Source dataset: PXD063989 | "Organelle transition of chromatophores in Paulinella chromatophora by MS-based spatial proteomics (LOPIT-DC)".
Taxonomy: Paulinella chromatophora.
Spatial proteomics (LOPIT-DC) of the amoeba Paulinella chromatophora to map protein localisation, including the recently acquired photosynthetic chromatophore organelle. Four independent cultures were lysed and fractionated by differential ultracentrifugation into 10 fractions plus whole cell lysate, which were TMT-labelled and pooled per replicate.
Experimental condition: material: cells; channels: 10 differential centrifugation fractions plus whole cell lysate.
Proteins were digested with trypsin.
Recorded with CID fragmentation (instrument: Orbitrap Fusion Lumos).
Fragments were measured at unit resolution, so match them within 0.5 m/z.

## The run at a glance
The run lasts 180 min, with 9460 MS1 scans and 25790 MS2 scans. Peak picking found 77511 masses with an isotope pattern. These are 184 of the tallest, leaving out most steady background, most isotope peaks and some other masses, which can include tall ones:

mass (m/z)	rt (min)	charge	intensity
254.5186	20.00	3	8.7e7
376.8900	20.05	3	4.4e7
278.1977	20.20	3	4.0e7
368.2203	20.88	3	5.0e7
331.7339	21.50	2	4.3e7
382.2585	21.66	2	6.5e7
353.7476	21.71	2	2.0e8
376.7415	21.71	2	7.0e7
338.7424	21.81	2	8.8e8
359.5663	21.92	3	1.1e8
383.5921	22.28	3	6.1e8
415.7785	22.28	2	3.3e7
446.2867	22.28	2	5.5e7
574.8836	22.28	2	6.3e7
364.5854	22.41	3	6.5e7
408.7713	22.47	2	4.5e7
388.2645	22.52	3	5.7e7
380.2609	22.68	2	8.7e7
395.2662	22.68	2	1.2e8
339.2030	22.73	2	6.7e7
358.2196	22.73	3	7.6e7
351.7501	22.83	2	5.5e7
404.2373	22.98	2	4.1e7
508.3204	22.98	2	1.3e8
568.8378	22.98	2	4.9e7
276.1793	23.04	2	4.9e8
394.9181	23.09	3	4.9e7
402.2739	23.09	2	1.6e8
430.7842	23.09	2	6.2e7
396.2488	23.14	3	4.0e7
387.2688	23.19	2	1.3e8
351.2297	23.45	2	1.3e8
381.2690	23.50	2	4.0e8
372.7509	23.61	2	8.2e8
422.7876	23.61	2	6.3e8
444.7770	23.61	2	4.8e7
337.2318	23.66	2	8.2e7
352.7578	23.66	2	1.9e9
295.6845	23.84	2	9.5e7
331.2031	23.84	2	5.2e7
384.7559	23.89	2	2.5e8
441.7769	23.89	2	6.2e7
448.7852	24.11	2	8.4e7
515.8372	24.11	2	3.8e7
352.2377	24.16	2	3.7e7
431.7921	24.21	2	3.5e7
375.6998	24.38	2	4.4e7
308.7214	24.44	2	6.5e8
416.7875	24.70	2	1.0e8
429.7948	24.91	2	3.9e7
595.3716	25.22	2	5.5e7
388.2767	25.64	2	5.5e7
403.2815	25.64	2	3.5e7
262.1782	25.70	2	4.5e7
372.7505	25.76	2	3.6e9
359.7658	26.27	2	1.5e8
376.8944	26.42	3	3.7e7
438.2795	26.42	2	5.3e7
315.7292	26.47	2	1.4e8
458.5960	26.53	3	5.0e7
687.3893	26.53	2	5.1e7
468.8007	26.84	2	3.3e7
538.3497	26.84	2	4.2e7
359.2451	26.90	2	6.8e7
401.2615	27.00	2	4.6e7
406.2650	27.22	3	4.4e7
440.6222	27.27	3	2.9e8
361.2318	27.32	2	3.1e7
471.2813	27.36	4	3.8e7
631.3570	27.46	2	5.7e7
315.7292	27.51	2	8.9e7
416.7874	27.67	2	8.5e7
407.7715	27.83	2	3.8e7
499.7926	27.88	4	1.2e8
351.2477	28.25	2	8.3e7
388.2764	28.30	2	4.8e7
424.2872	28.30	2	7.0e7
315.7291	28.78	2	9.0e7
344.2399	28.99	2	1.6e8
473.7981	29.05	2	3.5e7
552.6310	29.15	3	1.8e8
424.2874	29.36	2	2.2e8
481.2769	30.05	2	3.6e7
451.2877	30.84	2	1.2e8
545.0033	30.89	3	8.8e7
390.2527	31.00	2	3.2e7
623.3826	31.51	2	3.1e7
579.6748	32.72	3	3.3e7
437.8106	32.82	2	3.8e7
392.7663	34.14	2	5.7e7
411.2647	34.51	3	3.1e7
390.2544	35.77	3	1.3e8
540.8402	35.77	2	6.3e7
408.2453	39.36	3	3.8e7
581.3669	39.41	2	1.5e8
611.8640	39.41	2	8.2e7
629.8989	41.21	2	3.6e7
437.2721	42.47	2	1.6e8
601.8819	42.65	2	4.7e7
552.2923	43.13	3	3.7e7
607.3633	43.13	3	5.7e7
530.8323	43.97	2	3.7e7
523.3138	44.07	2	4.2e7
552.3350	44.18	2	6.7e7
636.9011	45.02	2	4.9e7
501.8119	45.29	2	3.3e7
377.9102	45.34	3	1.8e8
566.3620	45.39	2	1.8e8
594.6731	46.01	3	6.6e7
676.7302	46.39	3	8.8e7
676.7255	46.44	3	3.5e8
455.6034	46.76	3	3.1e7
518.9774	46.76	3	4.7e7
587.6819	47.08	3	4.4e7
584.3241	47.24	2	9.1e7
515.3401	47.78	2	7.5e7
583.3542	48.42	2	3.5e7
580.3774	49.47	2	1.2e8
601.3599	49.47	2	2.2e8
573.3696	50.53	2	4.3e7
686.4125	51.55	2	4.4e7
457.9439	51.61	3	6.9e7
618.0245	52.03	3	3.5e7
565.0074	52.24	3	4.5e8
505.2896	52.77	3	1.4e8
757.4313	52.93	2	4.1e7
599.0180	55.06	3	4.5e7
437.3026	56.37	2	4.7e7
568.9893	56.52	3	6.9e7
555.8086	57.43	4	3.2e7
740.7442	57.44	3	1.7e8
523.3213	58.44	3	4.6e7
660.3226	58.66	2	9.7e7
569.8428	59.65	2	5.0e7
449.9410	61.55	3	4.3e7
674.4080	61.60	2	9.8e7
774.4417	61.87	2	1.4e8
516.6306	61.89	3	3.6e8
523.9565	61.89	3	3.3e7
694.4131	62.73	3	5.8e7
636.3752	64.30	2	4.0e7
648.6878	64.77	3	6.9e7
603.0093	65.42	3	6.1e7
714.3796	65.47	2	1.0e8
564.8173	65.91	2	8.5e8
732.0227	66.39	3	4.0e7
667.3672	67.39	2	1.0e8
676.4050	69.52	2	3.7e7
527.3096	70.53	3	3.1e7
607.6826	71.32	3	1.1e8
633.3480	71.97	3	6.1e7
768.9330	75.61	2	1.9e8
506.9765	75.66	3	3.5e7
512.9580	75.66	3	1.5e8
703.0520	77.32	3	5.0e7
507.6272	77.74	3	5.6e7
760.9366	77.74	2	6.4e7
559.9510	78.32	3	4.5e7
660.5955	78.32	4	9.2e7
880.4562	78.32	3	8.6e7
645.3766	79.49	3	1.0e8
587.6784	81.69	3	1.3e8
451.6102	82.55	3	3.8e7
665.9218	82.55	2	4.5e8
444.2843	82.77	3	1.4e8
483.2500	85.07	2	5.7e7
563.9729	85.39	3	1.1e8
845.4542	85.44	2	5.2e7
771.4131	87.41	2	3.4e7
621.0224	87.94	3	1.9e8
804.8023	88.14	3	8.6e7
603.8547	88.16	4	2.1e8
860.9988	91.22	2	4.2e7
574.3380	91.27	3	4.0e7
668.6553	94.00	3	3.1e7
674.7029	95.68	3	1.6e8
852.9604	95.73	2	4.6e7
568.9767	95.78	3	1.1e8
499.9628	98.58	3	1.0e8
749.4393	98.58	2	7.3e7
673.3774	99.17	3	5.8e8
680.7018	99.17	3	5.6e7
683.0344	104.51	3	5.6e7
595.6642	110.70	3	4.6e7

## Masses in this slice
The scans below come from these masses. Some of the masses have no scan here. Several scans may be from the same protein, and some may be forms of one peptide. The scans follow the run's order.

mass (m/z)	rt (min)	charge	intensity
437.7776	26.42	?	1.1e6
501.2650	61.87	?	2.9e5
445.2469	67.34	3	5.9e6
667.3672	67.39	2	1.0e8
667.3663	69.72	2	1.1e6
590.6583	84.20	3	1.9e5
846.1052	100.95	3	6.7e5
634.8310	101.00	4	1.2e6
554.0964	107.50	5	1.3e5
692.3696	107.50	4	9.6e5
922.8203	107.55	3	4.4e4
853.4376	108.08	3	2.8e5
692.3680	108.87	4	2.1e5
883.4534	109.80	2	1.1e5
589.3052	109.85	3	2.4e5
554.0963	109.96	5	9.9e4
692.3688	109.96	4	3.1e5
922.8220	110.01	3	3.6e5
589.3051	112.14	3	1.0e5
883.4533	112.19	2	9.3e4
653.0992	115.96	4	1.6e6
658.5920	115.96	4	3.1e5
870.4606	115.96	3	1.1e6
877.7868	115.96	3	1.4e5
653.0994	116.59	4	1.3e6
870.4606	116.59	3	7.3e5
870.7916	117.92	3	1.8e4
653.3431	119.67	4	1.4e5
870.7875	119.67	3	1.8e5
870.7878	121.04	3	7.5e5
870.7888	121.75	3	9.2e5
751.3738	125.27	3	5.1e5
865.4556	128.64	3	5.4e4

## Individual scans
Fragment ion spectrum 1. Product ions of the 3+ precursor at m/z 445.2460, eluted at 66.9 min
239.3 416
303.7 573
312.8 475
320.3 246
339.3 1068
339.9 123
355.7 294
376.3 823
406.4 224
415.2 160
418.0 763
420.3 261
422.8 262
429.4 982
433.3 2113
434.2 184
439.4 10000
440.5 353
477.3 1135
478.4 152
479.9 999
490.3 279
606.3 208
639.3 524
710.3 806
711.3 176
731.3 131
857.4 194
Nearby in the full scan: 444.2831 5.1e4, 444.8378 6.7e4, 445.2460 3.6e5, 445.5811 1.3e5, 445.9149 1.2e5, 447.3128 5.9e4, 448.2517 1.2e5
Candidate: [+229.1629]-M[+15.9949]FDAFTK[+229.1629]
Est. probability: 0.99
Protein: Phycocyanin beta subunit (cpcB, B1X534, Paulinella chromatophora)
Labelled peaks: 239.3 [y2^2], 312.8 [y3^2], 339.3 [y4-H2O^2], 355.7 [b4^2], 376.3 [y1], 420.3 [b5-H2O^2], 429.4 [b5^2], 439.4 [parent-H2O^3], 477.3 [y2], 478.4 [y2 isotope], 479.9 [b6^2], 606.3 [y3-H2O], 639.3 [b3], 710.3 [b4], 711.3 [b4 isotope], 857.4 [b5]

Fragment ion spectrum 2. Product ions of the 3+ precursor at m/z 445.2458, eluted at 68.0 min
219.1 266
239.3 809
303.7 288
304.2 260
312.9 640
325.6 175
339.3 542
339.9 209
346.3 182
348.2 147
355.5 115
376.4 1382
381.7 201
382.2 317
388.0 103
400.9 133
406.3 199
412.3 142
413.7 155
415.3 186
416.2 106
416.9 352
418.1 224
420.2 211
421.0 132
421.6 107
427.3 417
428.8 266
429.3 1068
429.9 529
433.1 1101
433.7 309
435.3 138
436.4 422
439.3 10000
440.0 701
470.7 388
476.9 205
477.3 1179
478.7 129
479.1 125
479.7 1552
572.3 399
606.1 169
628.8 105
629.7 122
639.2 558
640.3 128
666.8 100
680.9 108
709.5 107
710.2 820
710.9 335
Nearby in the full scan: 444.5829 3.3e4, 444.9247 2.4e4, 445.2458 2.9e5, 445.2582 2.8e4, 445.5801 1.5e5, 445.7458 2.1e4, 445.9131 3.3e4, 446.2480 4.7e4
Same precursor as scan 1. Shared peaks include scan 1's b3, b4, b5^2, y1, y2 and y2^2.
Candidate: [+229.1629]-M[+15.9949]FDAFTK[+229.1629]
Est. probability: 0.95
Protein: Phycocyanin beta subunit (cpcB, B1X534, Paulinella chromatophora)
Labelled peaks: 239.3 [y2^2], 376.4 [y1], 429.3 [b5^2], 439.3 [parent-H2O^3], 477.3 [y2], 479.7 [b6^2 or y6^2], 639.2 [b3], 640.3 [b3 isotope], 710.2 [b4]

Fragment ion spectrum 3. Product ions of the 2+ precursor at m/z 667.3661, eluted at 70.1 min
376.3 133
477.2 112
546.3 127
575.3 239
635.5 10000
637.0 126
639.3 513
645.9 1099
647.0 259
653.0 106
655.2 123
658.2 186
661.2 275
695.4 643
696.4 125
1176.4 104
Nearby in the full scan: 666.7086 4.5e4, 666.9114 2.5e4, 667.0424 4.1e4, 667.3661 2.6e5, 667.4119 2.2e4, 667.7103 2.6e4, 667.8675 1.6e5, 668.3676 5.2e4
Candidate: [+229.1629]-M[+15.9949]FDAFTK[+229.1629]
Est. probability: 0.90
Protein: Phycocyanin beta subunit (cpcB, B1X534, Paulinella chromatophora)
Labelled peaks: 376.3 [y1], 639.3 [b3], 695.4 [y4], 696.4 [y4 isotope]

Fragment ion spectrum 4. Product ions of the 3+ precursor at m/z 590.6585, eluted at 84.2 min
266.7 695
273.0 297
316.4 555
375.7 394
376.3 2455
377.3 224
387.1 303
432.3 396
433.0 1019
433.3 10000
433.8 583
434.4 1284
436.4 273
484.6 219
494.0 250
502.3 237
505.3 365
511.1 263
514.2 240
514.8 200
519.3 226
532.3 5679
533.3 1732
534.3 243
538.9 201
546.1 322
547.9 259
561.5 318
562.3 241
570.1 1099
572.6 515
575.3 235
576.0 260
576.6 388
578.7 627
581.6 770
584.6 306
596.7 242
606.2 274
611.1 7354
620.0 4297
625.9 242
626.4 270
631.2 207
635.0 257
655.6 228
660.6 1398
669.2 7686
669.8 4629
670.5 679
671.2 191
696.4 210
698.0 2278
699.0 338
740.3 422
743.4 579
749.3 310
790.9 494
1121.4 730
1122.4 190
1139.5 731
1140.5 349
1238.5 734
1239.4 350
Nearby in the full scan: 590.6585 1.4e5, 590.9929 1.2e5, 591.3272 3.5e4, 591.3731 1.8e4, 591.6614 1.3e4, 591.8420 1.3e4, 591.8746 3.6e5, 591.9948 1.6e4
Candidate: no reliable match

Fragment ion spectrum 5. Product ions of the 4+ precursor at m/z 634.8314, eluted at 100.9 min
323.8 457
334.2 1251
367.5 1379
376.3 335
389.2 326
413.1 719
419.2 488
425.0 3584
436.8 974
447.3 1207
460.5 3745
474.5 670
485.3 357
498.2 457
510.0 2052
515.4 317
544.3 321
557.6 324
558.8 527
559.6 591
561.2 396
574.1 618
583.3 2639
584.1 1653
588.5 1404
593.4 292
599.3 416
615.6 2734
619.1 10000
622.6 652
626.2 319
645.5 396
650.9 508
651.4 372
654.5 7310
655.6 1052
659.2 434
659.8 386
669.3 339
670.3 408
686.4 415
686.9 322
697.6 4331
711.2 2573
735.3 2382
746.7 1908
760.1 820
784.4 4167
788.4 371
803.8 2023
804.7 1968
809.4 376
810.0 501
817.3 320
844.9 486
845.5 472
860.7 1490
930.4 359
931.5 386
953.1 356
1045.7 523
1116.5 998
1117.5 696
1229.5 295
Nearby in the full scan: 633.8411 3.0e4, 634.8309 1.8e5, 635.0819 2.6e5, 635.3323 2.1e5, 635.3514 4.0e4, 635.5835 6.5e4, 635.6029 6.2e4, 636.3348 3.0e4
Candidate: GEFINAGQIDALAAM[+15.9949]VADSNK[+229.1629]R
Est. probability: 0.99
Protein: Phycocyanin beta subunit (cpcB, B1X534, Paulinella chromatophora)
Labelled peaks: 334.2 [b3], 367.5 [y4^2], 425.0 [y5^2], 447.3 [b4], 460.5 [y6^2], 510.0 [y7^2], 515.4 [y2-NH3], 544.3 [b5-NH3], 558.8 [b11^2], 561.2 [b5], 583.3 [y8^2], 615.6 [b12^2], 619.1 [y9^2], 650.9 [b13^2], 654.5 [y10^2], 686.4 [b14^2], 697.6 [y18^3], 711.2 [y11^2], 735.3 [y19^3], 746.7 [y12^2], 760.1 [b15^2], 784.4 [y20^3], 803.8 [y13^2], 809.4 [b16^2], 817.3 [b8], 860.7 [y14^2], 930.4 [b9], 953.1 [y16^2], 1116.5 [b11], 1117.5 [b11 isotope]

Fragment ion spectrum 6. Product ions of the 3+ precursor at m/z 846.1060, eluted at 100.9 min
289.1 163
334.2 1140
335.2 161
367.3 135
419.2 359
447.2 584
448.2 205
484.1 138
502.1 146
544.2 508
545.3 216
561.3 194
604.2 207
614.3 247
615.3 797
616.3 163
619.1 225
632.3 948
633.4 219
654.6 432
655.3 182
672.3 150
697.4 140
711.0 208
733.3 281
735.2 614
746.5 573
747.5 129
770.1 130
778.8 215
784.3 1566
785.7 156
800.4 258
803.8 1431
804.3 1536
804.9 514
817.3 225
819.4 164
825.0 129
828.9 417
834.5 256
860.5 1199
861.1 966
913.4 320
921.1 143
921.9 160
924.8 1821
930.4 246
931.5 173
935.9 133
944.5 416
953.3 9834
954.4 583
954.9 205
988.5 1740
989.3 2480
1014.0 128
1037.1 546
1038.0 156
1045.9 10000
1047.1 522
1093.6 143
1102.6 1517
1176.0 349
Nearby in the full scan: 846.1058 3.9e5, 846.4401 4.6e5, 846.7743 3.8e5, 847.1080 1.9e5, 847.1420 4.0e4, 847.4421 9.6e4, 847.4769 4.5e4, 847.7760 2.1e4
The same neutral mass as scan 5, in a different charge state and at about the same time. The peaks in common include that scan's y9^2, y10^2, y11^2, y12^2, y13^2, y14^2, y16^2 and y20^3.
Candidate: GEFINAGQIDALAAM[+15.9949]VADSNK[+229.1629]R
Est. probability: 0.99
Protein: Phycocyanin beta subunit (cpcB, B1X534, Paulinella chromatophora)
Labelled peaks: 334.2 [b3], 419.2 [a4], 447.2 [b4], 448.2 [b4 isotope], 544.2 [b5-NH3], 545.3 [b5-NH3 isotope], 614.3 [b6-H2O], 619.1 [y9^2], 632.3 [b6], 633.4 [b6 isotope], 654.6 [y10^2], 711.0 [y11^2], 746.5 [y12^2], 784.3 [y20^3], 804.3 [y13^2], 817.3 [b8], 860.5 [y14^2], 924.8 [y15^2], 930.4 [b9], 931.5 [b9 isotope], 953.3 [y16^2], 988.5 [y17^2], 1045.9 [y18^2]

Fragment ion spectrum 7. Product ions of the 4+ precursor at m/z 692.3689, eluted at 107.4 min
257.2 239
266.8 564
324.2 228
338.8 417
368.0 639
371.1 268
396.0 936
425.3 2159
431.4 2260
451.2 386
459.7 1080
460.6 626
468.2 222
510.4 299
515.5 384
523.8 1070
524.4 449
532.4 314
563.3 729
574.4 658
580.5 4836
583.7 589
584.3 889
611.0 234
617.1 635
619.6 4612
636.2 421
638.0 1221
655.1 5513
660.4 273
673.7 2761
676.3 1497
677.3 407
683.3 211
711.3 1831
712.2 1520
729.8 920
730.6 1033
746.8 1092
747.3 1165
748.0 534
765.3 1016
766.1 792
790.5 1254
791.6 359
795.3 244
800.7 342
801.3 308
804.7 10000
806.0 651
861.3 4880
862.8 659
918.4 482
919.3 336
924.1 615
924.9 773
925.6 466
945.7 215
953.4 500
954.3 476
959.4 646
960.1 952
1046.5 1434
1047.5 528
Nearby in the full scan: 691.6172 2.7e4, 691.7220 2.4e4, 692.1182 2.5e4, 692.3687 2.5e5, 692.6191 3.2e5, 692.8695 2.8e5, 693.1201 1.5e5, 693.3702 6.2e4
Against scan 5, the neutral mass is about 230.15 Da heavier. Shared peaks include that scan's y5^2, y9^2 and y11^2. Moved by the same mass, divided by the ion's charge: scan 5's b11^2 to 673.7, b16^2 to 924.1.
Candidate: [+229.1629]-GEFINAGQIDALAAM[+15.9949]VADSN[+0.9840]K[+229.1629]R
Est. probability: 0.98
Protein: Phycocyanin beta subunit (cpcB, B1X534, Paulinella chromatophora)
Labelled peaks: 396.0 [b5^2], 425.3 [y5^2], 431.4 [b6^2], 459.7 [b7^2], 523.8 [b8^2], 532.4 [y2], 563.3 [b3], 580.5 [b9^2], 619.6 [y9^2], 638.0 [b10^2], 655.1 [y10^2], 673.7 [b11^2], 676.3 [b4], 677.3 [b4 isotope], 711.3 [y11^2], 729.8 [b12^2], 747.3 [y12^2], 765.3 [b13^2], 790.5 [b5], 791.6 [b5 isotope], 804.7 [y13^2], 861.3 [b6 or y14^2], 918.4 [b7], 919.3 [b7 isotope], 924.1 [b16^2], 924.9 [y15^2], 959.4 [b17^2], 1046.5 [b8], 1047.5 [b8 isotope]

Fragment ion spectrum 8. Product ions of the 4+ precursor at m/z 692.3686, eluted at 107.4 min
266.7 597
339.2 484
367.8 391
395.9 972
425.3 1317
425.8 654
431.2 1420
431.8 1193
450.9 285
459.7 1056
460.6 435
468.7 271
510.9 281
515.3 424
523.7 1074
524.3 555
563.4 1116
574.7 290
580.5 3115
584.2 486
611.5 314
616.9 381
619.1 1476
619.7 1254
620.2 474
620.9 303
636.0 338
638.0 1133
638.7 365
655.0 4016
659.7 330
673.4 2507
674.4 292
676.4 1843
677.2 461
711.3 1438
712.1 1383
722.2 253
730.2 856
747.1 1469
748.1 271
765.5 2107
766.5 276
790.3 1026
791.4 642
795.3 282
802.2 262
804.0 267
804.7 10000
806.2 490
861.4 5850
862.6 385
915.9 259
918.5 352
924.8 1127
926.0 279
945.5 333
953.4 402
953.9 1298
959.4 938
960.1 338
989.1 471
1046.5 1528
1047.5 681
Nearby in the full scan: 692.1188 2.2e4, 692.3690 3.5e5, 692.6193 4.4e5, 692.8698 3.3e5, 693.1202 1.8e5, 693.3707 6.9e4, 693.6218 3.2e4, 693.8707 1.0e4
Same precursor as scan 7 and at about the same time. Shared peaks include that scan's b13^2, b17^2, y5^2, y10^2, y11^2, y12^2, y13^2 and y15^2.
Candidate: [+229.1629]-GEFINAGQIDALAAM[+15.9949]VADSN[+0.9840]K[+229.1629]R
Est. probability: 0.98
Protein: Phycocyanin beta subunit (cpcB, B1X534, Paulinella chromatophora)
Labelled peaks: 395.9 [b5^2], 425.3 [y5^2], 459.7 [b7^2], 523.7 [b8^2], 563.4 [b3], 580.5 [b9^2], 638.0 [b10^2], 655.0 [y10^2], 673.4 [b11^2], 676.4 [b4], 677.2 [b4 isotope], 711.3 [y11^2], 730.2 [b12^2], 747.1 [y12^2], 765.5 [b13^2], 790.3 [b5], 791.4 [b5 isotope], 804.7 [y13^2], 861.4 [b6 or y14^2], 918.5 [b7], 924.8 [y15^2], 953.9 [y16^2], 959.4 [b17^2], 989.1 [y17^2], 1046.5 [b8], 1047.5 [b8 isotope]

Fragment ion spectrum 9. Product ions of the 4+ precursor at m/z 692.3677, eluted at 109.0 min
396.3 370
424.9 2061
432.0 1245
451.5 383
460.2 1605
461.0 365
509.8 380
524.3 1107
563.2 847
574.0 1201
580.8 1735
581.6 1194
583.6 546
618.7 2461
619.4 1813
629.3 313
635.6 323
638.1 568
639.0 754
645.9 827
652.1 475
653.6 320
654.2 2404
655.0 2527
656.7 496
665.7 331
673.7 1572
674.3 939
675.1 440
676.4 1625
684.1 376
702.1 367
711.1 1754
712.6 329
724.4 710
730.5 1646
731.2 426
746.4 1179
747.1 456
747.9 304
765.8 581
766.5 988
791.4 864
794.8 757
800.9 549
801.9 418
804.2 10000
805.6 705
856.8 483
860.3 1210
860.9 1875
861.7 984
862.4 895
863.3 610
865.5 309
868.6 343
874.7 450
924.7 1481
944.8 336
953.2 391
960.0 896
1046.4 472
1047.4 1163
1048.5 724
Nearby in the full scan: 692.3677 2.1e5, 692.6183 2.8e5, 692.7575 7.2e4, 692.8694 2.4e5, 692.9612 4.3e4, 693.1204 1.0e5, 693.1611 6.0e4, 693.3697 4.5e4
Same precursor as scan 8, but 2 min later. A modification may sit on another residue here, which would move the fragments between the two sites. Shared peaks include scan 8's b3, b4, b12^2, y5^2, y11^2 and y13^2.
Candidate: [+229.1629]-GEFIN[+0.9840]AGQIDALAAM[+15.9949]VADSNK[+229.1629]R
Est. probability: 0.98
Protein: Phycocyanin beta subunit (cpcB, B1X534, Paulinella chromatophora)
Labelled peaks: 424.9 [y5^2], 460.2 [y6^2 or b7^2], 563.2 [b3], 674.3 [b11^2], 676.4 [b4], 711.1 [y11^2], 730.5 [b12^2], 746.4 [y12^2], 791.4 [b5], 804.2 [y13^2], 860.9 [y14^2], 862.4 [b6], 863.3 [b6 isotope], 924.7 [y15^2 or b16^2], 953.2 [y16^2], 960.0 [b17^2], 1047.4 [b8], 1048.5 [b8 isotope]

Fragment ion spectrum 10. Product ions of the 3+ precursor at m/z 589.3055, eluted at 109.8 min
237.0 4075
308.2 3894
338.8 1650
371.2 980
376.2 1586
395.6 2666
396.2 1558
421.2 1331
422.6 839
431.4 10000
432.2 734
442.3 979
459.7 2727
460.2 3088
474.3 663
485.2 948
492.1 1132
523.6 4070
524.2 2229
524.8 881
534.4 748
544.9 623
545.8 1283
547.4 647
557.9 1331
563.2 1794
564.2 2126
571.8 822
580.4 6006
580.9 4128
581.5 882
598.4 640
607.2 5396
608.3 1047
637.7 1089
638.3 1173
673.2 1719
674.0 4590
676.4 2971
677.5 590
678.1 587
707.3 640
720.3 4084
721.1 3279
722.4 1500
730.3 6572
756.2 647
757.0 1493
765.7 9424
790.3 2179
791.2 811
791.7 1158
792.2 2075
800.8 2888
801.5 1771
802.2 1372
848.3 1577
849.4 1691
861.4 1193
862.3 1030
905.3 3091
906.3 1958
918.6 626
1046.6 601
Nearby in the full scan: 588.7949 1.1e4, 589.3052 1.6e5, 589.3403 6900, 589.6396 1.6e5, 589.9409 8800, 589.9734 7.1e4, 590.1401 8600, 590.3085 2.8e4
Relative to scan 9, the neutral mass is about 1000.55 Da lighter. Recurring here: that scan's b3, b4 and b12^2. Moved by the same mass, divided by the ion's charge: scan 9's b17^2 to 460.2 (b7^2 here).
Candidate: [+229.1629]-GEFINAGQIDALAAM[+15.9949]
Est. probability: 0.99
Protein: Phycocyanin beta subunit (cpcB, B1X534, Paulinella chromatophora)
Labelled peaks: 237.0 [y2], 308.2 [y3], 421.2 [y4], 460.2 [b7^2], 474.3 [y5-H2O], 492.1 [y5], 523.6 [b8^2], 563.2 [b3], 580.4 [b9^2], 607.2 [y6], 608.3 [y6 isotope], 637.7 [b10^2], 676.4 [b4], 677.5 [b4 isotope], 720.3 [y7], 730.3 [b12^2], 756.2 [b13-H2O^2], 765.7 [b13^2], 790.3 [b5], 791.2 [b5 isotope], 800.8 [b14^2], 848.3 [y8], 861.4 [b6], 905.3 [y9], 906.3 [y9 isotope], 918.6 [b7], 1046.6 [b8]

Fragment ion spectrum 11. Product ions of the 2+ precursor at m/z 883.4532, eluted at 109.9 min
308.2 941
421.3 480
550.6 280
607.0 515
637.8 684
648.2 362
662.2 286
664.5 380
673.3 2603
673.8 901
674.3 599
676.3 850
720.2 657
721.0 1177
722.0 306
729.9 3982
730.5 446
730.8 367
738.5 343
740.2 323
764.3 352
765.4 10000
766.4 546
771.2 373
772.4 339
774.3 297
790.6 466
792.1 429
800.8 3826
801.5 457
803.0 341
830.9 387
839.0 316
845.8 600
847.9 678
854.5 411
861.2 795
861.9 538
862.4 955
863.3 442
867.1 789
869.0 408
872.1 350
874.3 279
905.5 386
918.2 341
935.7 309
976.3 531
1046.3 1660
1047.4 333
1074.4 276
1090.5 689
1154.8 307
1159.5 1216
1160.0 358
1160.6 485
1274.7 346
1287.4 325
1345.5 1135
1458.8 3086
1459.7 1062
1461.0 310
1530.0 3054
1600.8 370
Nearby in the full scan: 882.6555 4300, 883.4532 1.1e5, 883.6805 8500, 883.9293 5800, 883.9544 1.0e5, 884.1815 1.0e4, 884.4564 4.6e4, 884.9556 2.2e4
Same neutral mass as scan 10, at another charge and at about the same time. Recurring here: that scan's b4, b5, b7, b8, y3, y4, y7 and y9.
Candidate: [+229.1629]-GEFINAGQIDALAAM[+15.9949]
Est. probability: 0.99
Protein: Phycocyanin beta subunit (cpcB, B1X534, Paulinella chromatophora)
Labelled peaks: 308.2 [y3], 421.3 [y4], 648.2 [a4], 676.3 [b4], 720.2 [y7], 790.6 [b5], 905.5 [y9], 918.2 [b7], 1046.3 [b8], 1047.4 [b8 isotope], 1090.5 [y11], 1159.5 [b9], 1274.7 [b10], 1345.5 [b11], 1458.8 [b12], 1459.7 [b12 isotope], 1530.0 [b13], 1600.8 [b14]

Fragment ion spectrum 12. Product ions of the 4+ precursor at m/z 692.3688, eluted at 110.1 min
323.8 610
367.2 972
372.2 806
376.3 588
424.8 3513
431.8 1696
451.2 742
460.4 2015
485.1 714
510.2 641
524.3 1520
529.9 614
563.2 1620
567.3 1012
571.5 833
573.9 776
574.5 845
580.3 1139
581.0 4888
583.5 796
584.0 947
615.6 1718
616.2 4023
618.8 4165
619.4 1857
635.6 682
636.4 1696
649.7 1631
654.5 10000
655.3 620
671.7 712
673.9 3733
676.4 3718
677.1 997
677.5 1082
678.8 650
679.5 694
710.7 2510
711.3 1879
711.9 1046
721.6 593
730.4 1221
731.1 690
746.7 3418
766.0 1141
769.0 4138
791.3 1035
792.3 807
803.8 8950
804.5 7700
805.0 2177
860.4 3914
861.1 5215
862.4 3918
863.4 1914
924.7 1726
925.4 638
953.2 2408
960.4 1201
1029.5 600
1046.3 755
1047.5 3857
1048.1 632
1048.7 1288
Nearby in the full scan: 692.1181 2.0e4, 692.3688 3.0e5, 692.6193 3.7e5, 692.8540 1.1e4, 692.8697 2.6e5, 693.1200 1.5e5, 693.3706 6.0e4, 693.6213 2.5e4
Same precursor as scan 7, but 3 min later. A modification may sit on another residue here, which would move the fragments between the two sites. The peaks in common include scan 7's b3, b4 and b11^2.
Candidate: [+229.1629]-GEFIN[+0.9840]AGQIDALAAM[+15.9949]VADSNK[+229.1629]R
Est. probability: 0.98
Protein: Phycocyanin beta subunit (cpcB, B1X534, Paulinella chromatophora)
Labelled peaks: 323.8 [y3^2], 367.2 [y4^2], 424.8 [y5^2], 460.4 [y6^2 or b7^2], 563.2 [b3], 583.5 [y8^2], 618.8 [y9^2], 654.5 [y10^2], 673.9 [b11^2], 676.4 [b4], 710.7 [y11^2], 721.6 [b12-H2O^2], 730.4 [b12^2], 746.7 [y12^2], 766.0 [b13^2], 791.3 [b5], 803.8 [y13^2], 860.4 [y14^2], 862.4 [b6], 863.4 [b6 isotope], 924.7 [y15^2 or b16^2], 953.2 [y16^2], 960.4 [b17^2], 1029.5 [b8-H2O], 1046.3 [y18^2], 1047.5 [b8]

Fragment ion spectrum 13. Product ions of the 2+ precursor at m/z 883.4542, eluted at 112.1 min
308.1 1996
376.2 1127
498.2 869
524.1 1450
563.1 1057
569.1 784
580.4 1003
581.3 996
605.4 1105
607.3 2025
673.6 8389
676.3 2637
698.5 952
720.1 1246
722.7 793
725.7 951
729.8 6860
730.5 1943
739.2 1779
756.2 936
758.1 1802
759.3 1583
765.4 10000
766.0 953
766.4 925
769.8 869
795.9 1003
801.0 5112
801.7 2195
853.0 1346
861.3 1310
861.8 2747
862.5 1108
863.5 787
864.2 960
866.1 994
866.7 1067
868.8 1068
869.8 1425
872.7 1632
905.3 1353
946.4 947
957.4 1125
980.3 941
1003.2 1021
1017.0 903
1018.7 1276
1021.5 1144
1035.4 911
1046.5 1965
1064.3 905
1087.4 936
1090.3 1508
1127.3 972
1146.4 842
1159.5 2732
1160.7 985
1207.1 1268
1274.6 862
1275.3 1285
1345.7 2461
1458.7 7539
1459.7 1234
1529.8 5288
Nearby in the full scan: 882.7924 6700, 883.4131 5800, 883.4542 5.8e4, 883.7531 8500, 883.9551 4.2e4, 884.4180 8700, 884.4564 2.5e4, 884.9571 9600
Same neutral mass as scan 10, in a different charge state, but 2 min later. The peaks in common include scan 10's b4, b6, b8, y3, y6 and y9.
Candidate: [+229.1629]-GEFINAGQIDALAAM[+15.9949]
Est. probability: 0.99
Protein: Phycocyanin beta subunit (cpcB, B1X534, Paulinella chromatophora)
Labelled peaks: 308.1 [y3], 607.3 [y6], 676.3 [b4], 861.3 [b6], 905.3 [y9], 1046.5 [b8], 1159.5 [b9], 1160.7 [b9 isotope], 1274.6 [b10], 1345.7 [b11], 1458.7 [b12], 1459.7 [b12 isotope], 1529.8 [b13]

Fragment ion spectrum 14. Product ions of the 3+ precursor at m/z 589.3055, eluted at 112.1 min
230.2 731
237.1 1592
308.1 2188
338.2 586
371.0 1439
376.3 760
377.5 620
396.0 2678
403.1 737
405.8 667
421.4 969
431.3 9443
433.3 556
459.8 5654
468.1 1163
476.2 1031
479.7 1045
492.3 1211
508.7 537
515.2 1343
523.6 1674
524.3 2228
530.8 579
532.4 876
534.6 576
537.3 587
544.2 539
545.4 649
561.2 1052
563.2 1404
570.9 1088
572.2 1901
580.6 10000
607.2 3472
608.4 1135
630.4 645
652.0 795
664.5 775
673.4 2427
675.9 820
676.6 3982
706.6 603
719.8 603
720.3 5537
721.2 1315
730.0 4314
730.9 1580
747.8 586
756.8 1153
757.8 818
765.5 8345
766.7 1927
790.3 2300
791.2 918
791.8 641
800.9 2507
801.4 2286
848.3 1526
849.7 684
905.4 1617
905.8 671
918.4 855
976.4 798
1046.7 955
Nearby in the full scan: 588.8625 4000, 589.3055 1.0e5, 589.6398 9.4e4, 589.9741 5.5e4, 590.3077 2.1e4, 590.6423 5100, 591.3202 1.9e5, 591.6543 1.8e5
Same precursor as scan 10, but 2 min later. The peaks in common include scan 10's y2, y3, y4, y5, y6, y7, y8 and y9.
Candidate: [+229.1629]-GEFINAGQIDALAAM[+15.9949]
Est. probability: 0.99
Protein: Phycocyanin beta subunit (cpcB, B1X534, Paulinella chromatophora)
Labelled peaks: 237.1 [y2], 308.1 [y3], 403.1 [y4-H2O], 421.4 [y4], 431.3 [b6^2], 459.8 [b7^2], 492.3 [y5], 524.3 [b8^2], 545.4 [b3-H2O], 563.2 [b3], 580.6 [b9^2], 607.2 [y6], 664.5 [b11-H2O^2], 673.4 [b11^2], 676.6 [b4], 720.3 [y7], 721.2 [y7 isotope], 730.0 [b12^2], 765.5 [b13^2], 790.3 [b5], 791.2 [b5 isotope], 791.8 [b14-H2O^2], 800.9 [b14^2], 848.3 [y8], 905.4 [y9], 918.4 [b7], 976.4 [y10], 1046.7 [b8]

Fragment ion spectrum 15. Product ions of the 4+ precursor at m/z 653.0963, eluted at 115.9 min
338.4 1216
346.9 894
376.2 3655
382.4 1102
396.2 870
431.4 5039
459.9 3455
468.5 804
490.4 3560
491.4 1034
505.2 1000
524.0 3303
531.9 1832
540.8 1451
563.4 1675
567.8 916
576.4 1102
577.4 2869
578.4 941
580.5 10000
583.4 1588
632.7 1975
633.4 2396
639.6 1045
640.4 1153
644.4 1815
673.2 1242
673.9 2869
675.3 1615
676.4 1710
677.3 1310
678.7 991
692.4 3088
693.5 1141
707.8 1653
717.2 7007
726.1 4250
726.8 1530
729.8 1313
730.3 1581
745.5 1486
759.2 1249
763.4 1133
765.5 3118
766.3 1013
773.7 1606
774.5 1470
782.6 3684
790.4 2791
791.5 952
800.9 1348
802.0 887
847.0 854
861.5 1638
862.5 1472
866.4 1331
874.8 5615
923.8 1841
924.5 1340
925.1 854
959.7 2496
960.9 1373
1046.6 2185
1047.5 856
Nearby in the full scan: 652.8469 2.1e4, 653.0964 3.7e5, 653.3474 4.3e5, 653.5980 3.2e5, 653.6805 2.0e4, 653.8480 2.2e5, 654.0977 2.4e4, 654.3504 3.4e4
Relative to scan 10, the neutral mass is about 843.46 Da heavier. Shared peaks include scan 10's b4, b5, b6, b7^2, b8, b9^2, b13^2 and b14^2.
Candidate: [+229.1629]-GEFINAGQIDALAAM[+15.9949]VADSNK[+229.1629]
Est. probability: 0.99
Protein: Phycocyanin beta subunit (cpcB, B1X534, Paulinella chromatophora)
Labelled peaks: 376.2 [y1], 382.4 [y5^2], 459.9 [b7^2], 490.4 [y2], 491.4 [y2 isotope], 540.8 [y8^2], 563.4 [b3], 577.4 [y3], 578.4 [y3 isotope], 580.5 [b9^2], 676.4 [b4], 692.4 [y4], 693.5 [y4 isotope], 726.1 [y12^2], 763.4 [y5], 765.5 [b13^2], 782.6 [y13^2], 790.4 [b5], 791.5 [b5 isotope], 800.9 [b14^2], 861.5 [b6], 862.5 [y6], 874.8 [b15^2 or y15^2], 959.7 [b17^2], 1046.6 [b8], 1047.5 [b8 isotope]

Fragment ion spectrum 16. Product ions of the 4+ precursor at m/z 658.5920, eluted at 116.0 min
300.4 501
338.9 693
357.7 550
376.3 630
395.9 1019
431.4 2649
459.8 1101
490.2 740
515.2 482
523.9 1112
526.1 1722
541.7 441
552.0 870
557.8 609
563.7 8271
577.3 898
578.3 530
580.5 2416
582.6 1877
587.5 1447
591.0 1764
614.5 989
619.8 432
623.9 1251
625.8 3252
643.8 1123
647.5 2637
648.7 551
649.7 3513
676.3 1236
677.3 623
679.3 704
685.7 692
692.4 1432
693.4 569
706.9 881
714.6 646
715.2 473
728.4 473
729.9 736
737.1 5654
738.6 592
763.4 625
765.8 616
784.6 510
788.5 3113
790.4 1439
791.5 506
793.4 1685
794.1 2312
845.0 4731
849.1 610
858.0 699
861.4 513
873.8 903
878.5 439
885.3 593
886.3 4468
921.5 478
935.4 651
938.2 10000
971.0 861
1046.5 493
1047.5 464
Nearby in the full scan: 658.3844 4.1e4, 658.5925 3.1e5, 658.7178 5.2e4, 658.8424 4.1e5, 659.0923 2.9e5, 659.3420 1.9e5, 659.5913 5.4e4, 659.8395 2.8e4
Relative to scan 15, the neutral mass is about 21.98 Da heavier. Recurring here: scan 15's b5, b6, b7^2, b8, b9^2, y1, y2 and y3. Shifted by that mass, divided by the ion's charge: scan 15's y8^2 to 552.0, y12^2 to 737.1, y13^2 to 793.4.
Candidate: [+229.1629]-GEFINAGQIDALAAM[+15.9949]VADSNK[+229.1629] plus a sodium ion in place of a proton (+21.982 Da), site not determined
Est. probability: 0.90
Protein: Phycocyanin beta subunit (cpcB, B1X534, Paulinella chromatophora)
Labelled peaks: 376.3 [y1], 395.9 [b5^2], 431.4 [b6^2], 459.8 [b7^2], 490.2 [y2], 523.9 [b8^2], 552.0 [y8^2], 577.3 [y3], 580.5 [b9^2], 587.5 [y9^2], 643.8 [y10^2], 676.3 [b4], 677.3 [b4 isotope], 679.3 [y11^2], 729.9 [b12^2], 737.1 [y12^2], 790.4 [b5], 791.5 [b5 isotope], 793.4 [y13^2], 861.4 [b6], 886.3 [y15^2], 921.5 [y16^2], 1046.5 [b8]

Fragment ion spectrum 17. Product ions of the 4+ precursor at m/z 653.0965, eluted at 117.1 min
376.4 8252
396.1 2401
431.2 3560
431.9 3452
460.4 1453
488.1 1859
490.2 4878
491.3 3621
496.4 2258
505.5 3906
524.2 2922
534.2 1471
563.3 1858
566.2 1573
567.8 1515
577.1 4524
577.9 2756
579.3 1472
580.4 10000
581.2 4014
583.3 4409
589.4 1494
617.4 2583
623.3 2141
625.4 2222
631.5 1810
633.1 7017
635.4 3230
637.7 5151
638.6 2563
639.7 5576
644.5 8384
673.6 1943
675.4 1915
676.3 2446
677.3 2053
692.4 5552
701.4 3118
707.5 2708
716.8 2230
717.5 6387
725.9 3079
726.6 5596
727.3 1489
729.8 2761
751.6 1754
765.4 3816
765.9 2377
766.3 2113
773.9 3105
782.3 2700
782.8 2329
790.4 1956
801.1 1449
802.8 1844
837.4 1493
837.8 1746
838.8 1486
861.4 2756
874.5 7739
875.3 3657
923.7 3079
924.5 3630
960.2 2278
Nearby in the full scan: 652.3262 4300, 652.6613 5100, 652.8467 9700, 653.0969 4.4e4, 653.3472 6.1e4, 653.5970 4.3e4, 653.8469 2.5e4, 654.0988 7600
Same precursor as scan 15. The peaks in common include scan 15's b6, b13^2, b14^2, y1, y2, y4, y12^2 and y13^2.
Candidate: [+229.1629]-GEFINAGQIDALAAM[+15.9949]VADSNK[+229.1629]
Est. probability: 0.99
Protein: Phycocyanin beta subunit (cpcB, B1X534, Paulinella chromatophora)
Labelled peaks: 376.4 [y1], 490.2 [y2], 563.3 [b3], 633.1 [y10^2], 673.6 [b11^2], 675.4 [y4-NH3], 676.3 [b4], 692.4 [y4], 725.9 [y12^2], 729.8 [b12^2], 765.4 [b13^2], 782.3 [y13^2], 790.4 [b5], 801.1 [b14^2], 861.4 [b6], 874.5 [b15^2], 924.5 [b16^2]

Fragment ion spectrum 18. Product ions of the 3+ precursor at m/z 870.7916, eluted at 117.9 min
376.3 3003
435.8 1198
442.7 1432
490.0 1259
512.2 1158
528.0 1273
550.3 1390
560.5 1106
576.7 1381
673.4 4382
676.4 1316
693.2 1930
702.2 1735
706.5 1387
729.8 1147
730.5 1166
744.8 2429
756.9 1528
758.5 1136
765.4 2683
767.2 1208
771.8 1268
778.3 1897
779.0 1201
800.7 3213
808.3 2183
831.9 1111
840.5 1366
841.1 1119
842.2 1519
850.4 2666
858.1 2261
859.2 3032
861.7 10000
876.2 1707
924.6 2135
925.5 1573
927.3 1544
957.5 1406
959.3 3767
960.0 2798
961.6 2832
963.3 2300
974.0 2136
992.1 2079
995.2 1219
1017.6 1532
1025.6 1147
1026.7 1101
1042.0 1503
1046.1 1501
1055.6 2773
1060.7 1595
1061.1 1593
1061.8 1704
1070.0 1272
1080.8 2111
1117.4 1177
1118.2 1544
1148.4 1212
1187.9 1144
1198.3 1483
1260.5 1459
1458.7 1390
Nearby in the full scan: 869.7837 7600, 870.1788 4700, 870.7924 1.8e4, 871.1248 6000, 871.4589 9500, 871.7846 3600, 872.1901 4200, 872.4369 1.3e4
Candidate: [+229.1629]-GEFINAGQIDALAAM[+15.9949]VADSNK[+229.1629] picked at isotope +1
Est. probability: 0.50
Other candidates: [+229.1629]-GEFINAGQIDALAAM[+15.9949]VADSN[+0.9840]K[+229.1629] (confidence 0.15); something else (confidence 0.35)
Protein: Phycocyanin beta subunit (cpcB, B1X534, Paulinella chromatophora), if the peptide is right
Labelled peaks (best match): 376.3 [y1], 560.5 [y3-NH3], 576.7 [y9^2], 673.4 [b11^2], 676.4 [b4], 800.7 [b14^2], 861.7 [b6], 960.0 [b17^2], 1060.7 [b19^2], 1080.8 [y8]

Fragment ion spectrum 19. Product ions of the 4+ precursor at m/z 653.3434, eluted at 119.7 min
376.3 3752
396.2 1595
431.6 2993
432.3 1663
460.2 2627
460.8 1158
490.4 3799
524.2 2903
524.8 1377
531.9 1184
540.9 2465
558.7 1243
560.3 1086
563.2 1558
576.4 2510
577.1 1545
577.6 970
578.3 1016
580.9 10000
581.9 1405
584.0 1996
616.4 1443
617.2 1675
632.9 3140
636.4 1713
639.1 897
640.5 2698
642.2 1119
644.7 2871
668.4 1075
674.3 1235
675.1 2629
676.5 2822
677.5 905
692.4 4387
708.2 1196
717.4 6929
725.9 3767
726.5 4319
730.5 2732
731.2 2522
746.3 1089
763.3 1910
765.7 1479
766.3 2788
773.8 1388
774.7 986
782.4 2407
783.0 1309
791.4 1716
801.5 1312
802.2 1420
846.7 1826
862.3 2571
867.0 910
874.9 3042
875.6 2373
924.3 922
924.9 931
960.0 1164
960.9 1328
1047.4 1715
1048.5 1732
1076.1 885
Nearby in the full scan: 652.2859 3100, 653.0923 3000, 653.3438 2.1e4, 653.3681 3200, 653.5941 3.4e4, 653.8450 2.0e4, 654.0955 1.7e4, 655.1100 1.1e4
Relative to scan 17, this peptide measures about 0.99 Da heavier. Shared peaks include that scan's b4, b14^2, y1, y2, y4, y10^2, y12^2 and y13^2.
Candidate: [+229.1629]-GEFIN[+0.9840]AGQIDALAAM[+15.9949]VADSNK[+229.1629]
Est. probability: 0.90
Protein: Phycocyanin beta subunit (cpcB, B1X534, Paulinella chromatophora)
Labelled peaks: 376.3 [y1], 490.4 [y2], 563.2 [b3], 580.9 [b9^2], 632.9 [y10^2], 668.4 [y11^2], 676.5 [b4], 677.5 [b4 isotope], 692.4 [y4], 725.9 [y12^2], 730.5 [b12^2], 763.3 [y5], 782.4 [y13^2], 791.4 [b5], 801.5 [b14^2], 846.7 [y14^2], 862.3 [b6 or y6], 874.9 [y15^2 or b15^2], 960.0 [b17^2]

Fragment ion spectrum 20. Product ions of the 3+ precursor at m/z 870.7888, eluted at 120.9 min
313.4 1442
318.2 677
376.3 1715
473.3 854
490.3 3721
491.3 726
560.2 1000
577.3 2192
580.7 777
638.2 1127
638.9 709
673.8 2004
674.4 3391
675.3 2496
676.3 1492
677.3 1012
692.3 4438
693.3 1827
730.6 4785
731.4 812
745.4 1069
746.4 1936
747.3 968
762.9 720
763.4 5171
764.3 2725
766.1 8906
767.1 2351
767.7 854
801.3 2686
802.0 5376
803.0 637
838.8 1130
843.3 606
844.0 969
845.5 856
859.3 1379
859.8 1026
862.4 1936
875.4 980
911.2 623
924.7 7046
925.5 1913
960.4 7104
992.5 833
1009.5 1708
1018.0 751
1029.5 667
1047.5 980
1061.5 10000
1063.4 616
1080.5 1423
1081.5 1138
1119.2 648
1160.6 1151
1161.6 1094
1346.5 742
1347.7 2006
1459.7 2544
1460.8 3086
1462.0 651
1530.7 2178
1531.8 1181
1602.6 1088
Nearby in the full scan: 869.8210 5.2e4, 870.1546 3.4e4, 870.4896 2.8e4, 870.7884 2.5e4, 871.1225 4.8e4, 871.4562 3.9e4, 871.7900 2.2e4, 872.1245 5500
The same neutral mass as scan 19, in a different charge state. Recurring here: that scan's b9^2, b12^2, b14^2, b17^2, y1, y2, y4 and y5.
Candidate: [+229.1629]-GEFIN[+0.9840]AGQIDALAAM[+15.9949]VADSNK[+229.1629]
Est. probability: 0.55
Other candidates: [+229.1629]-GEFINAGQ[+0.9840]IDALAAM[+15.9949]VADSNK[+229.1629] (confidence 0.35)
Protein: Phycocyanin beta subunit (cpcB, B1X534, Paulinella chromatophora)
Labelled peaks (best match): 376.3 [y1], 473.3 [y2-NH3], 490.3 [y2], 491.3 [y2 isotope], 560.2 [y3-NH3], 577.3 [y3], 580.7 [b9^2], 638.2 [b10^2], 673.8 [b11^2], 692.3 [y4], 693.3 [y4 isotope], 730.6 [b12^2], 745.4 [y5-H2O], 746.4 [y5-NH3], 747.3 [y5-NH3 isotope], 763.4 [y5], 764.3 [y5 isotope], 766.1 [b13^2], 801.3 [b14^2], 845.5 [y6-NH3 or b6-NH3], 862.4 [y6 or b6], 875.4 [b15^2 or y15^2], 924.7 [b16^2], 960.4 [b17^2], 992.5 [y7-NH3], 1009.5 [y7], 1029.5 [b8-H2O], 1047.5 [b8], 1061.5 [b19^2], 1063.4 [y8-NH3], 1080.5 [y8], 1081.5 [y8 isotope], 1160.6 [b9], 1459.7 [b12], 1530.7 [b13], 1531.8 [b13 isotope]

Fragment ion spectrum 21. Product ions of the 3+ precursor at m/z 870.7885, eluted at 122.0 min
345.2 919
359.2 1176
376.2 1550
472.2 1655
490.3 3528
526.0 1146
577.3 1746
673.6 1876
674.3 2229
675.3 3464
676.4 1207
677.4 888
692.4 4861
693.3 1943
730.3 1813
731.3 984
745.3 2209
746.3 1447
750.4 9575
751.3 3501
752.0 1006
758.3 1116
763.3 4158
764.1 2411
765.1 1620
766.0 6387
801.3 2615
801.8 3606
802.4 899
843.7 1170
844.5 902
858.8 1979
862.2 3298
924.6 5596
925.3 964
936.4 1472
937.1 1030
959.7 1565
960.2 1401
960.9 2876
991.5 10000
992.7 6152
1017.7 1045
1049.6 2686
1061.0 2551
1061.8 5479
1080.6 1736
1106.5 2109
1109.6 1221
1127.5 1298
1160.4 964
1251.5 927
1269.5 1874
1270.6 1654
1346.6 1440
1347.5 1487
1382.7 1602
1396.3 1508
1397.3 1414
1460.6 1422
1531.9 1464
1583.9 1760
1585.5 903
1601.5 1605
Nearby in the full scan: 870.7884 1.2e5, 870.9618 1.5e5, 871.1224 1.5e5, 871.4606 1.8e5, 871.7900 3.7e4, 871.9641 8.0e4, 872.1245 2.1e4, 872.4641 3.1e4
The same neutral mass as scan 19, in a different charge state, but 2 min later. The peaks in common include scan 19's b12^2, b14^2, b17^2, y1, y2, y4 and y5.
Candidate: [+229.1629]-GEFIN[+0.9840]AGQIDALAAM[+15.9949]VADSNK[+229.1629]
Est. probability: 0.70
Other candidates: [+229.1629]-GEFINAGQ[+0.9840]IDALAAM[+15.9949]VADSNK[+229.1629] (confidence 0.15); something else (confidence 0.15)
Protein: Phycocyanin beta subunit (cpcB, B1X534, Paulinella chromatophora)
Labelled peaks (best match): 359.2 [y1-NH3], 376.2 [y1], 472.2 [y2-H2O], 490.3 [y2], 577.3 [y3], 674.3 [y4-H2O or b11^2], 692.4 [y4], 693.3 [y4 isotope], 730.3 [b12^2], 745.3 [y5-H2O], 763.3 [y5], 764.1 [y5 isotope], 766.0 [b13^2], 801.8 [b14^2], 862.2 [y6 or b6], 924.6 [b16^2], 960.2 [b17^2], 1017.7 [b18^2], 1061.0 [b19^2], 1080.6 [y8], 1160.4 [b9], 1346.6 [b11], 1347.5 [b11 isotope], 1601.5 [b14]

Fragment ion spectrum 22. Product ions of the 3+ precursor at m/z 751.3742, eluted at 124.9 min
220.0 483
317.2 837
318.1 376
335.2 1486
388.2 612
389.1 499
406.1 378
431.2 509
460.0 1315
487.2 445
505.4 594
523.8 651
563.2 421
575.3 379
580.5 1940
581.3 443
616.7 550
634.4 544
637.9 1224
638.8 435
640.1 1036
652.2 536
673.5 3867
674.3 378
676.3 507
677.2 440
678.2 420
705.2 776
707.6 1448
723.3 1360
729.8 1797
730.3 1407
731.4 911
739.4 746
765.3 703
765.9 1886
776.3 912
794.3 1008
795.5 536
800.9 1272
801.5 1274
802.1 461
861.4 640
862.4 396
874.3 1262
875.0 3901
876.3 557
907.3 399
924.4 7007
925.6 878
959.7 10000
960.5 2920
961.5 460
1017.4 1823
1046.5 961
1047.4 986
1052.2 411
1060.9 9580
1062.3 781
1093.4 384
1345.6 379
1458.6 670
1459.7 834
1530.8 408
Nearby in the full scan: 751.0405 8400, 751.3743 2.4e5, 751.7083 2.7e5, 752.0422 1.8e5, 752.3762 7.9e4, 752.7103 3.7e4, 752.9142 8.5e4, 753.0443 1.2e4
Relative to scan 15, the neutral mass is about 357.26 Da lighter. Recurring here: scan 15's b4, b6, b7^2, b8, b9^2, b13^2, b14^2 and b17^2. Moved by the same mass: that scan's y3 to 220.0 (y2 here), y4 to 335.2 (y3 here), y5 to 406.1 (y4 here), y6 to 505.4 (y5 here).
Candidate: [+229.1629]-GEFINAGQIDALAAM[+15.9949]VADSN
Est. probability: 0.99
Protein: Phycocyanin beta subunit (cpcB, B1X534, Paulinella chromatophora)
Labelled peaks: 220.0 [y2], 317.2 [y3-H2O], 335.2 [y3], 406.1 [y4], 460.0 [b7^2], 487.2 [y5-H2O], 505.4 [y5], 563.2 [b3], 580.5 [b9^2], 637.9 [b10^2], 652.2 [y6], 673.5 [b11^2], 676.3 [b4], 705.2 [y7-H2O], 723.3 [y7], 729.8 [b12^2], 765.9 [b13^2], 776.3 [y8-H2O], 794.3 [y8], 795.5 [y8 isotope], 800.9 [b14^2], 861.4 [b6], 862.4 [b6 isotope], 874.3 [b15^2], 907.3 [y9], 924.4 [b16^2], 959.7 [b17^2], 960.5 [y10-H2O], 961.5 [y10-H2O isotope], 1017.4 [b18^2], 1046.5 [b8], 1060.9 [b19^2], 1093.4 [y11], 1345.6 [b11], 1458.6 [b12]

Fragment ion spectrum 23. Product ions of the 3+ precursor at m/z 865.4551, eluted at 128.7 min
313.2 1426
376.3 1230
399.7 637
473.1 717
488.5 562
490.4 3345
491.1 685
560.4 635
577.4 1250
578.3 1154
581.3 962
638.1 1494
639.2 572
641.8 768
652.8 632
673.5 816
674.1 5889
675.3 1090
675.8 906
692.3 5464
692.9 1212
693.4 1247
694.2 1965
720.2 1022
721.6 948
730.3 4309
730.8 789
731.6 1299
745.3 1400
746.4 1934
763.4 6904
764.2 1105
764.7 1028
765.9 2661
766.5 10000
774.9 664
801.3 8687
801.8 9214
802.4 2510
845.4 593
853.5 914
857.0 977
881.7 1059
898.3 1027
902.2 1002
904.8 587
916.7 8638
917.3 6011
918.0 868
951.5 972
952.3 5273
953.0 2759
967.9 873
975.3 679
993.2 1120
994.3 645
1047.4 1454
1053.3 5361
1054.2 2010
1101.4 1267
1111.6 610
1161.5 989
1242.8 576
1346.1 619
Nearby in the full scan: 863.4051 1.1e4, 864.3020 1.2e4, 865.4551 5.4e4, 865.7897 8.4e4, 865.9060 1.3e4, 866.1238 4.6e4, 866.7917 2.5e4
Compared with scan 19, the neutral mass is about 16.00 Da lighter. Recurring here: scan 19's b12^2, b14^2, y1, y2, y4 and y5. Shifted by that mass, divided by the ion's charge: scan 19's b17^2 to 952.3, y13^2 to 774.9.
Candidate: [+229.1629]-GEFIN[+0.9840]AGQIDALAAMVADSNK[+229.1629]
Est. probability: 0.70
Other candidates: [+229.1629]-GEFINAGQ[+0.9840]IDALAAMVADSNK[+229.1629] (confidence 0.10); something else (confidence 0.20)
Protein: Phycocyanin beta subunit (cpcB, B1X534, Paulinella chromatophora), if the peptide is right
Labelled peaks (best match): 376.3 [y1], 473.1 [y2-NH3], 490.4 [y2], 560.4 [y3-NH3], 577.4 [y3], 638.1 [b10^2], 674.1 [b11^2], 692.3 [y4], 721.6 [b12-H2O^2], 730.3 [b12^2], 745.3 [y5-H2O], 746.4 [y5-NH3], 763.4 [y5], 764.2 [y5 isotope], 774.9 [y13^2], 801.8 [b14^2], 916.7 [b16^2], 952.3 [b17^2], 1047.4 [b8], 1053.3 [b19^2]

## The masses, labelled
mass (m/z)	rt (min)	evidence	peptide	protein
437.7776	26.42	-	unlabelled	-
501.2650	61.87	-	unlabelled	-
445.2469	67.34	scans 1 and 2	[+229.1629]-M[+15.9949]FDAFTK[+229.1629]	cpcB
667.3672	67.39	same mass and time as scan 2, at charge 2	[+229.1629]-M[+15.9949]FDAFTK[+229.1629]	cpcB
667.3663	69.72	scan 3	[+229.1629]-M[+15.9949]FDAFTK[+229.1629]	cpcB
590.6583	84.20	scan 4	unlabelled	-
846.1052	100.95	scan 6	GEFINAGQIDALAAM[+15.9949]VADSNK[+229.1629]R	cpcB
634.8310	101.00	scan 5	GEFINAGQIDALAAM[+15.9949]VADSNK[+229.1629]R	cpcB
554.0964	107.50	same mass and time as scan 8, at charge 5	[+229.1629]-GEFINAGQIDALAAM[+15.9949]VADSN[+0.9840]K[+229.1629]R	cpcB
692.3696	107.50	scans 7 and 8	[+229.1629]-GEFINAGQIDALAAM[+15.9949]VADSN[+0.9840]K[+229.1629]R	cpcB
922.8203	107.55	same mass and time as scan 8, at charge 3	[+229.1629]-GEFINAGQIDALAAM[+15.9949]VADSN[+0.9840]K[+229.1629]R	cpcB
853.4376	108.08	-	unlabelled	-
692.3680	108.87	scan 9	[+229.1629]-GEFIN[+0.9840]AGQIDALAAM[+15.9949]VADSNK[+229.1629]R	cpcB
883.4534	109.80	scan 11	[+229.1629]-GEFINAGQIDALAAM[+15.9949]	cpcB
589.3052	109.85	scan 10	[+229.1629]-GEFINAGQIDALAAM[+15.9949]	cpcB
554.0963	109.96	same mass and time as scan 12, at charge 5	[+229.1629]-GEFIN[+0.9840]AGQIDALAAM[+15.9949]VADSNK[+229.1629]R	cpcB
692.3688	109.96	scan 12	[+229.1629]-GEFIN[+0.9840]AGQIDALAAM[+15.9949]VADSNK[+229.1629]R	cpcB
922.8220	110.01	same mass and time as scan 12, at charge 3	[+229.1629]-GEFIN[+0.9840]AGQIDALAAM[+15.9949]VADSNK[+229.1629]R	cpcB
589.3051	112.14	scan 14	[+229.1629]-GEFINAGQIDALAAM[+15.9949]	cpcB
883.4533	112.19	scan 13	[+229.1629]-GEFINAGQIDALAAM[+15.9949]	cpcB
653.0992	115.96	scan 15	[+229.1629]-GEFINAGQIDALAAM[+15.9949]VADSNK[+229.1629]	cpcB
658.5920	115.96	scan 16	[+229.1629]-GEFINAGQIDALAAM[+15.9949]VADSNK[+229.1629] with a sodium ion in place of a proton (+21.982 Da) (unlocalised)	cpcB
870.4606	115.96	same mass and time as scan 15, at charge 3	[+229.1629]-GEFINAGQIDALAAM[+15.9949]VADSNK[+229.1629]	cpcB
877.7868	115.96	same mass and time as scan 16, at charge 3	[+229.1629]-GEFINAGQIDALAAM[+15.9949]VADSNK[+229.1629] with a sodium ion in place of a proton (+21.982 Da); the site is not settled	cpcB
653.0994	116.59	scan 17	[+229.1629]-GEFINAGQIDALAAM[+15.9949]VADSNK[+229.1629]	cpcB
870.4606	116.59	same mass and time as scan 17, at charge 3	[+229.1629]-GEFINAGQIDALAAM[+15.9949]VADSNK[+229.1629]	cpcB
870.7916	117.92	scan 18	[+229.1629]-GEFINAGQIDALAAM[+15.9949]VADSNK[+229.1629] picked at isotope +1 (uncertain)	cpcB, if the peptide is right
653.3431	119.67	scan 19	[+229.1629]-GEFIN[+0.9840]AGQIDALAAM[+15.9949]VADSNK[+229.1629]	cpcB
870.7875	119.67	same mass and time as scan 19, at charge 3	[+229.1629]-GEFIN[+0.9840]AGQIDALAAM[+15.9949]VADSNK[+229.1629]	cpcB
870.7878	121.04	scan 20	[+229.1629]-GEFIN[+0.9840]AGQIDALAAM[+15.9949]VADSNK[+229.1629] (site uncertain)	cpcB
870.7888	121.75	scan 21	[+229.1629]-GEFIN[+0.9840]AGQIDALAAM[+15.9949]VADSNK[+229.1629] (site uncertain)	cpcB
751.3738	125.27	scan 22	[+229.1629]-GEFINAGQIDALAAM[+15.9949]VADSN	cpcB
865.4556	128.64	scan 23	[+229.1629]-GEFIN[+0.9840]AGQIDALAAMVADSNK[+229.1629] (uncertain)	cpcB, if the peptide is right

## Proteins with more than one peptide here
- Scans 1, 2, 3, 5, 6, 7, 8, 9, 10, 11, 12, 13, 14, 15, 16, 17, 19, 20, 21 and 22: 5 peptides of Phycocyanin beta subunit (cpcB, B1X534, Paulinella chromatophora). These scans cover residues 1-7 and 16-37 of its 172 residues. Scans 18 and 23 may belong here too.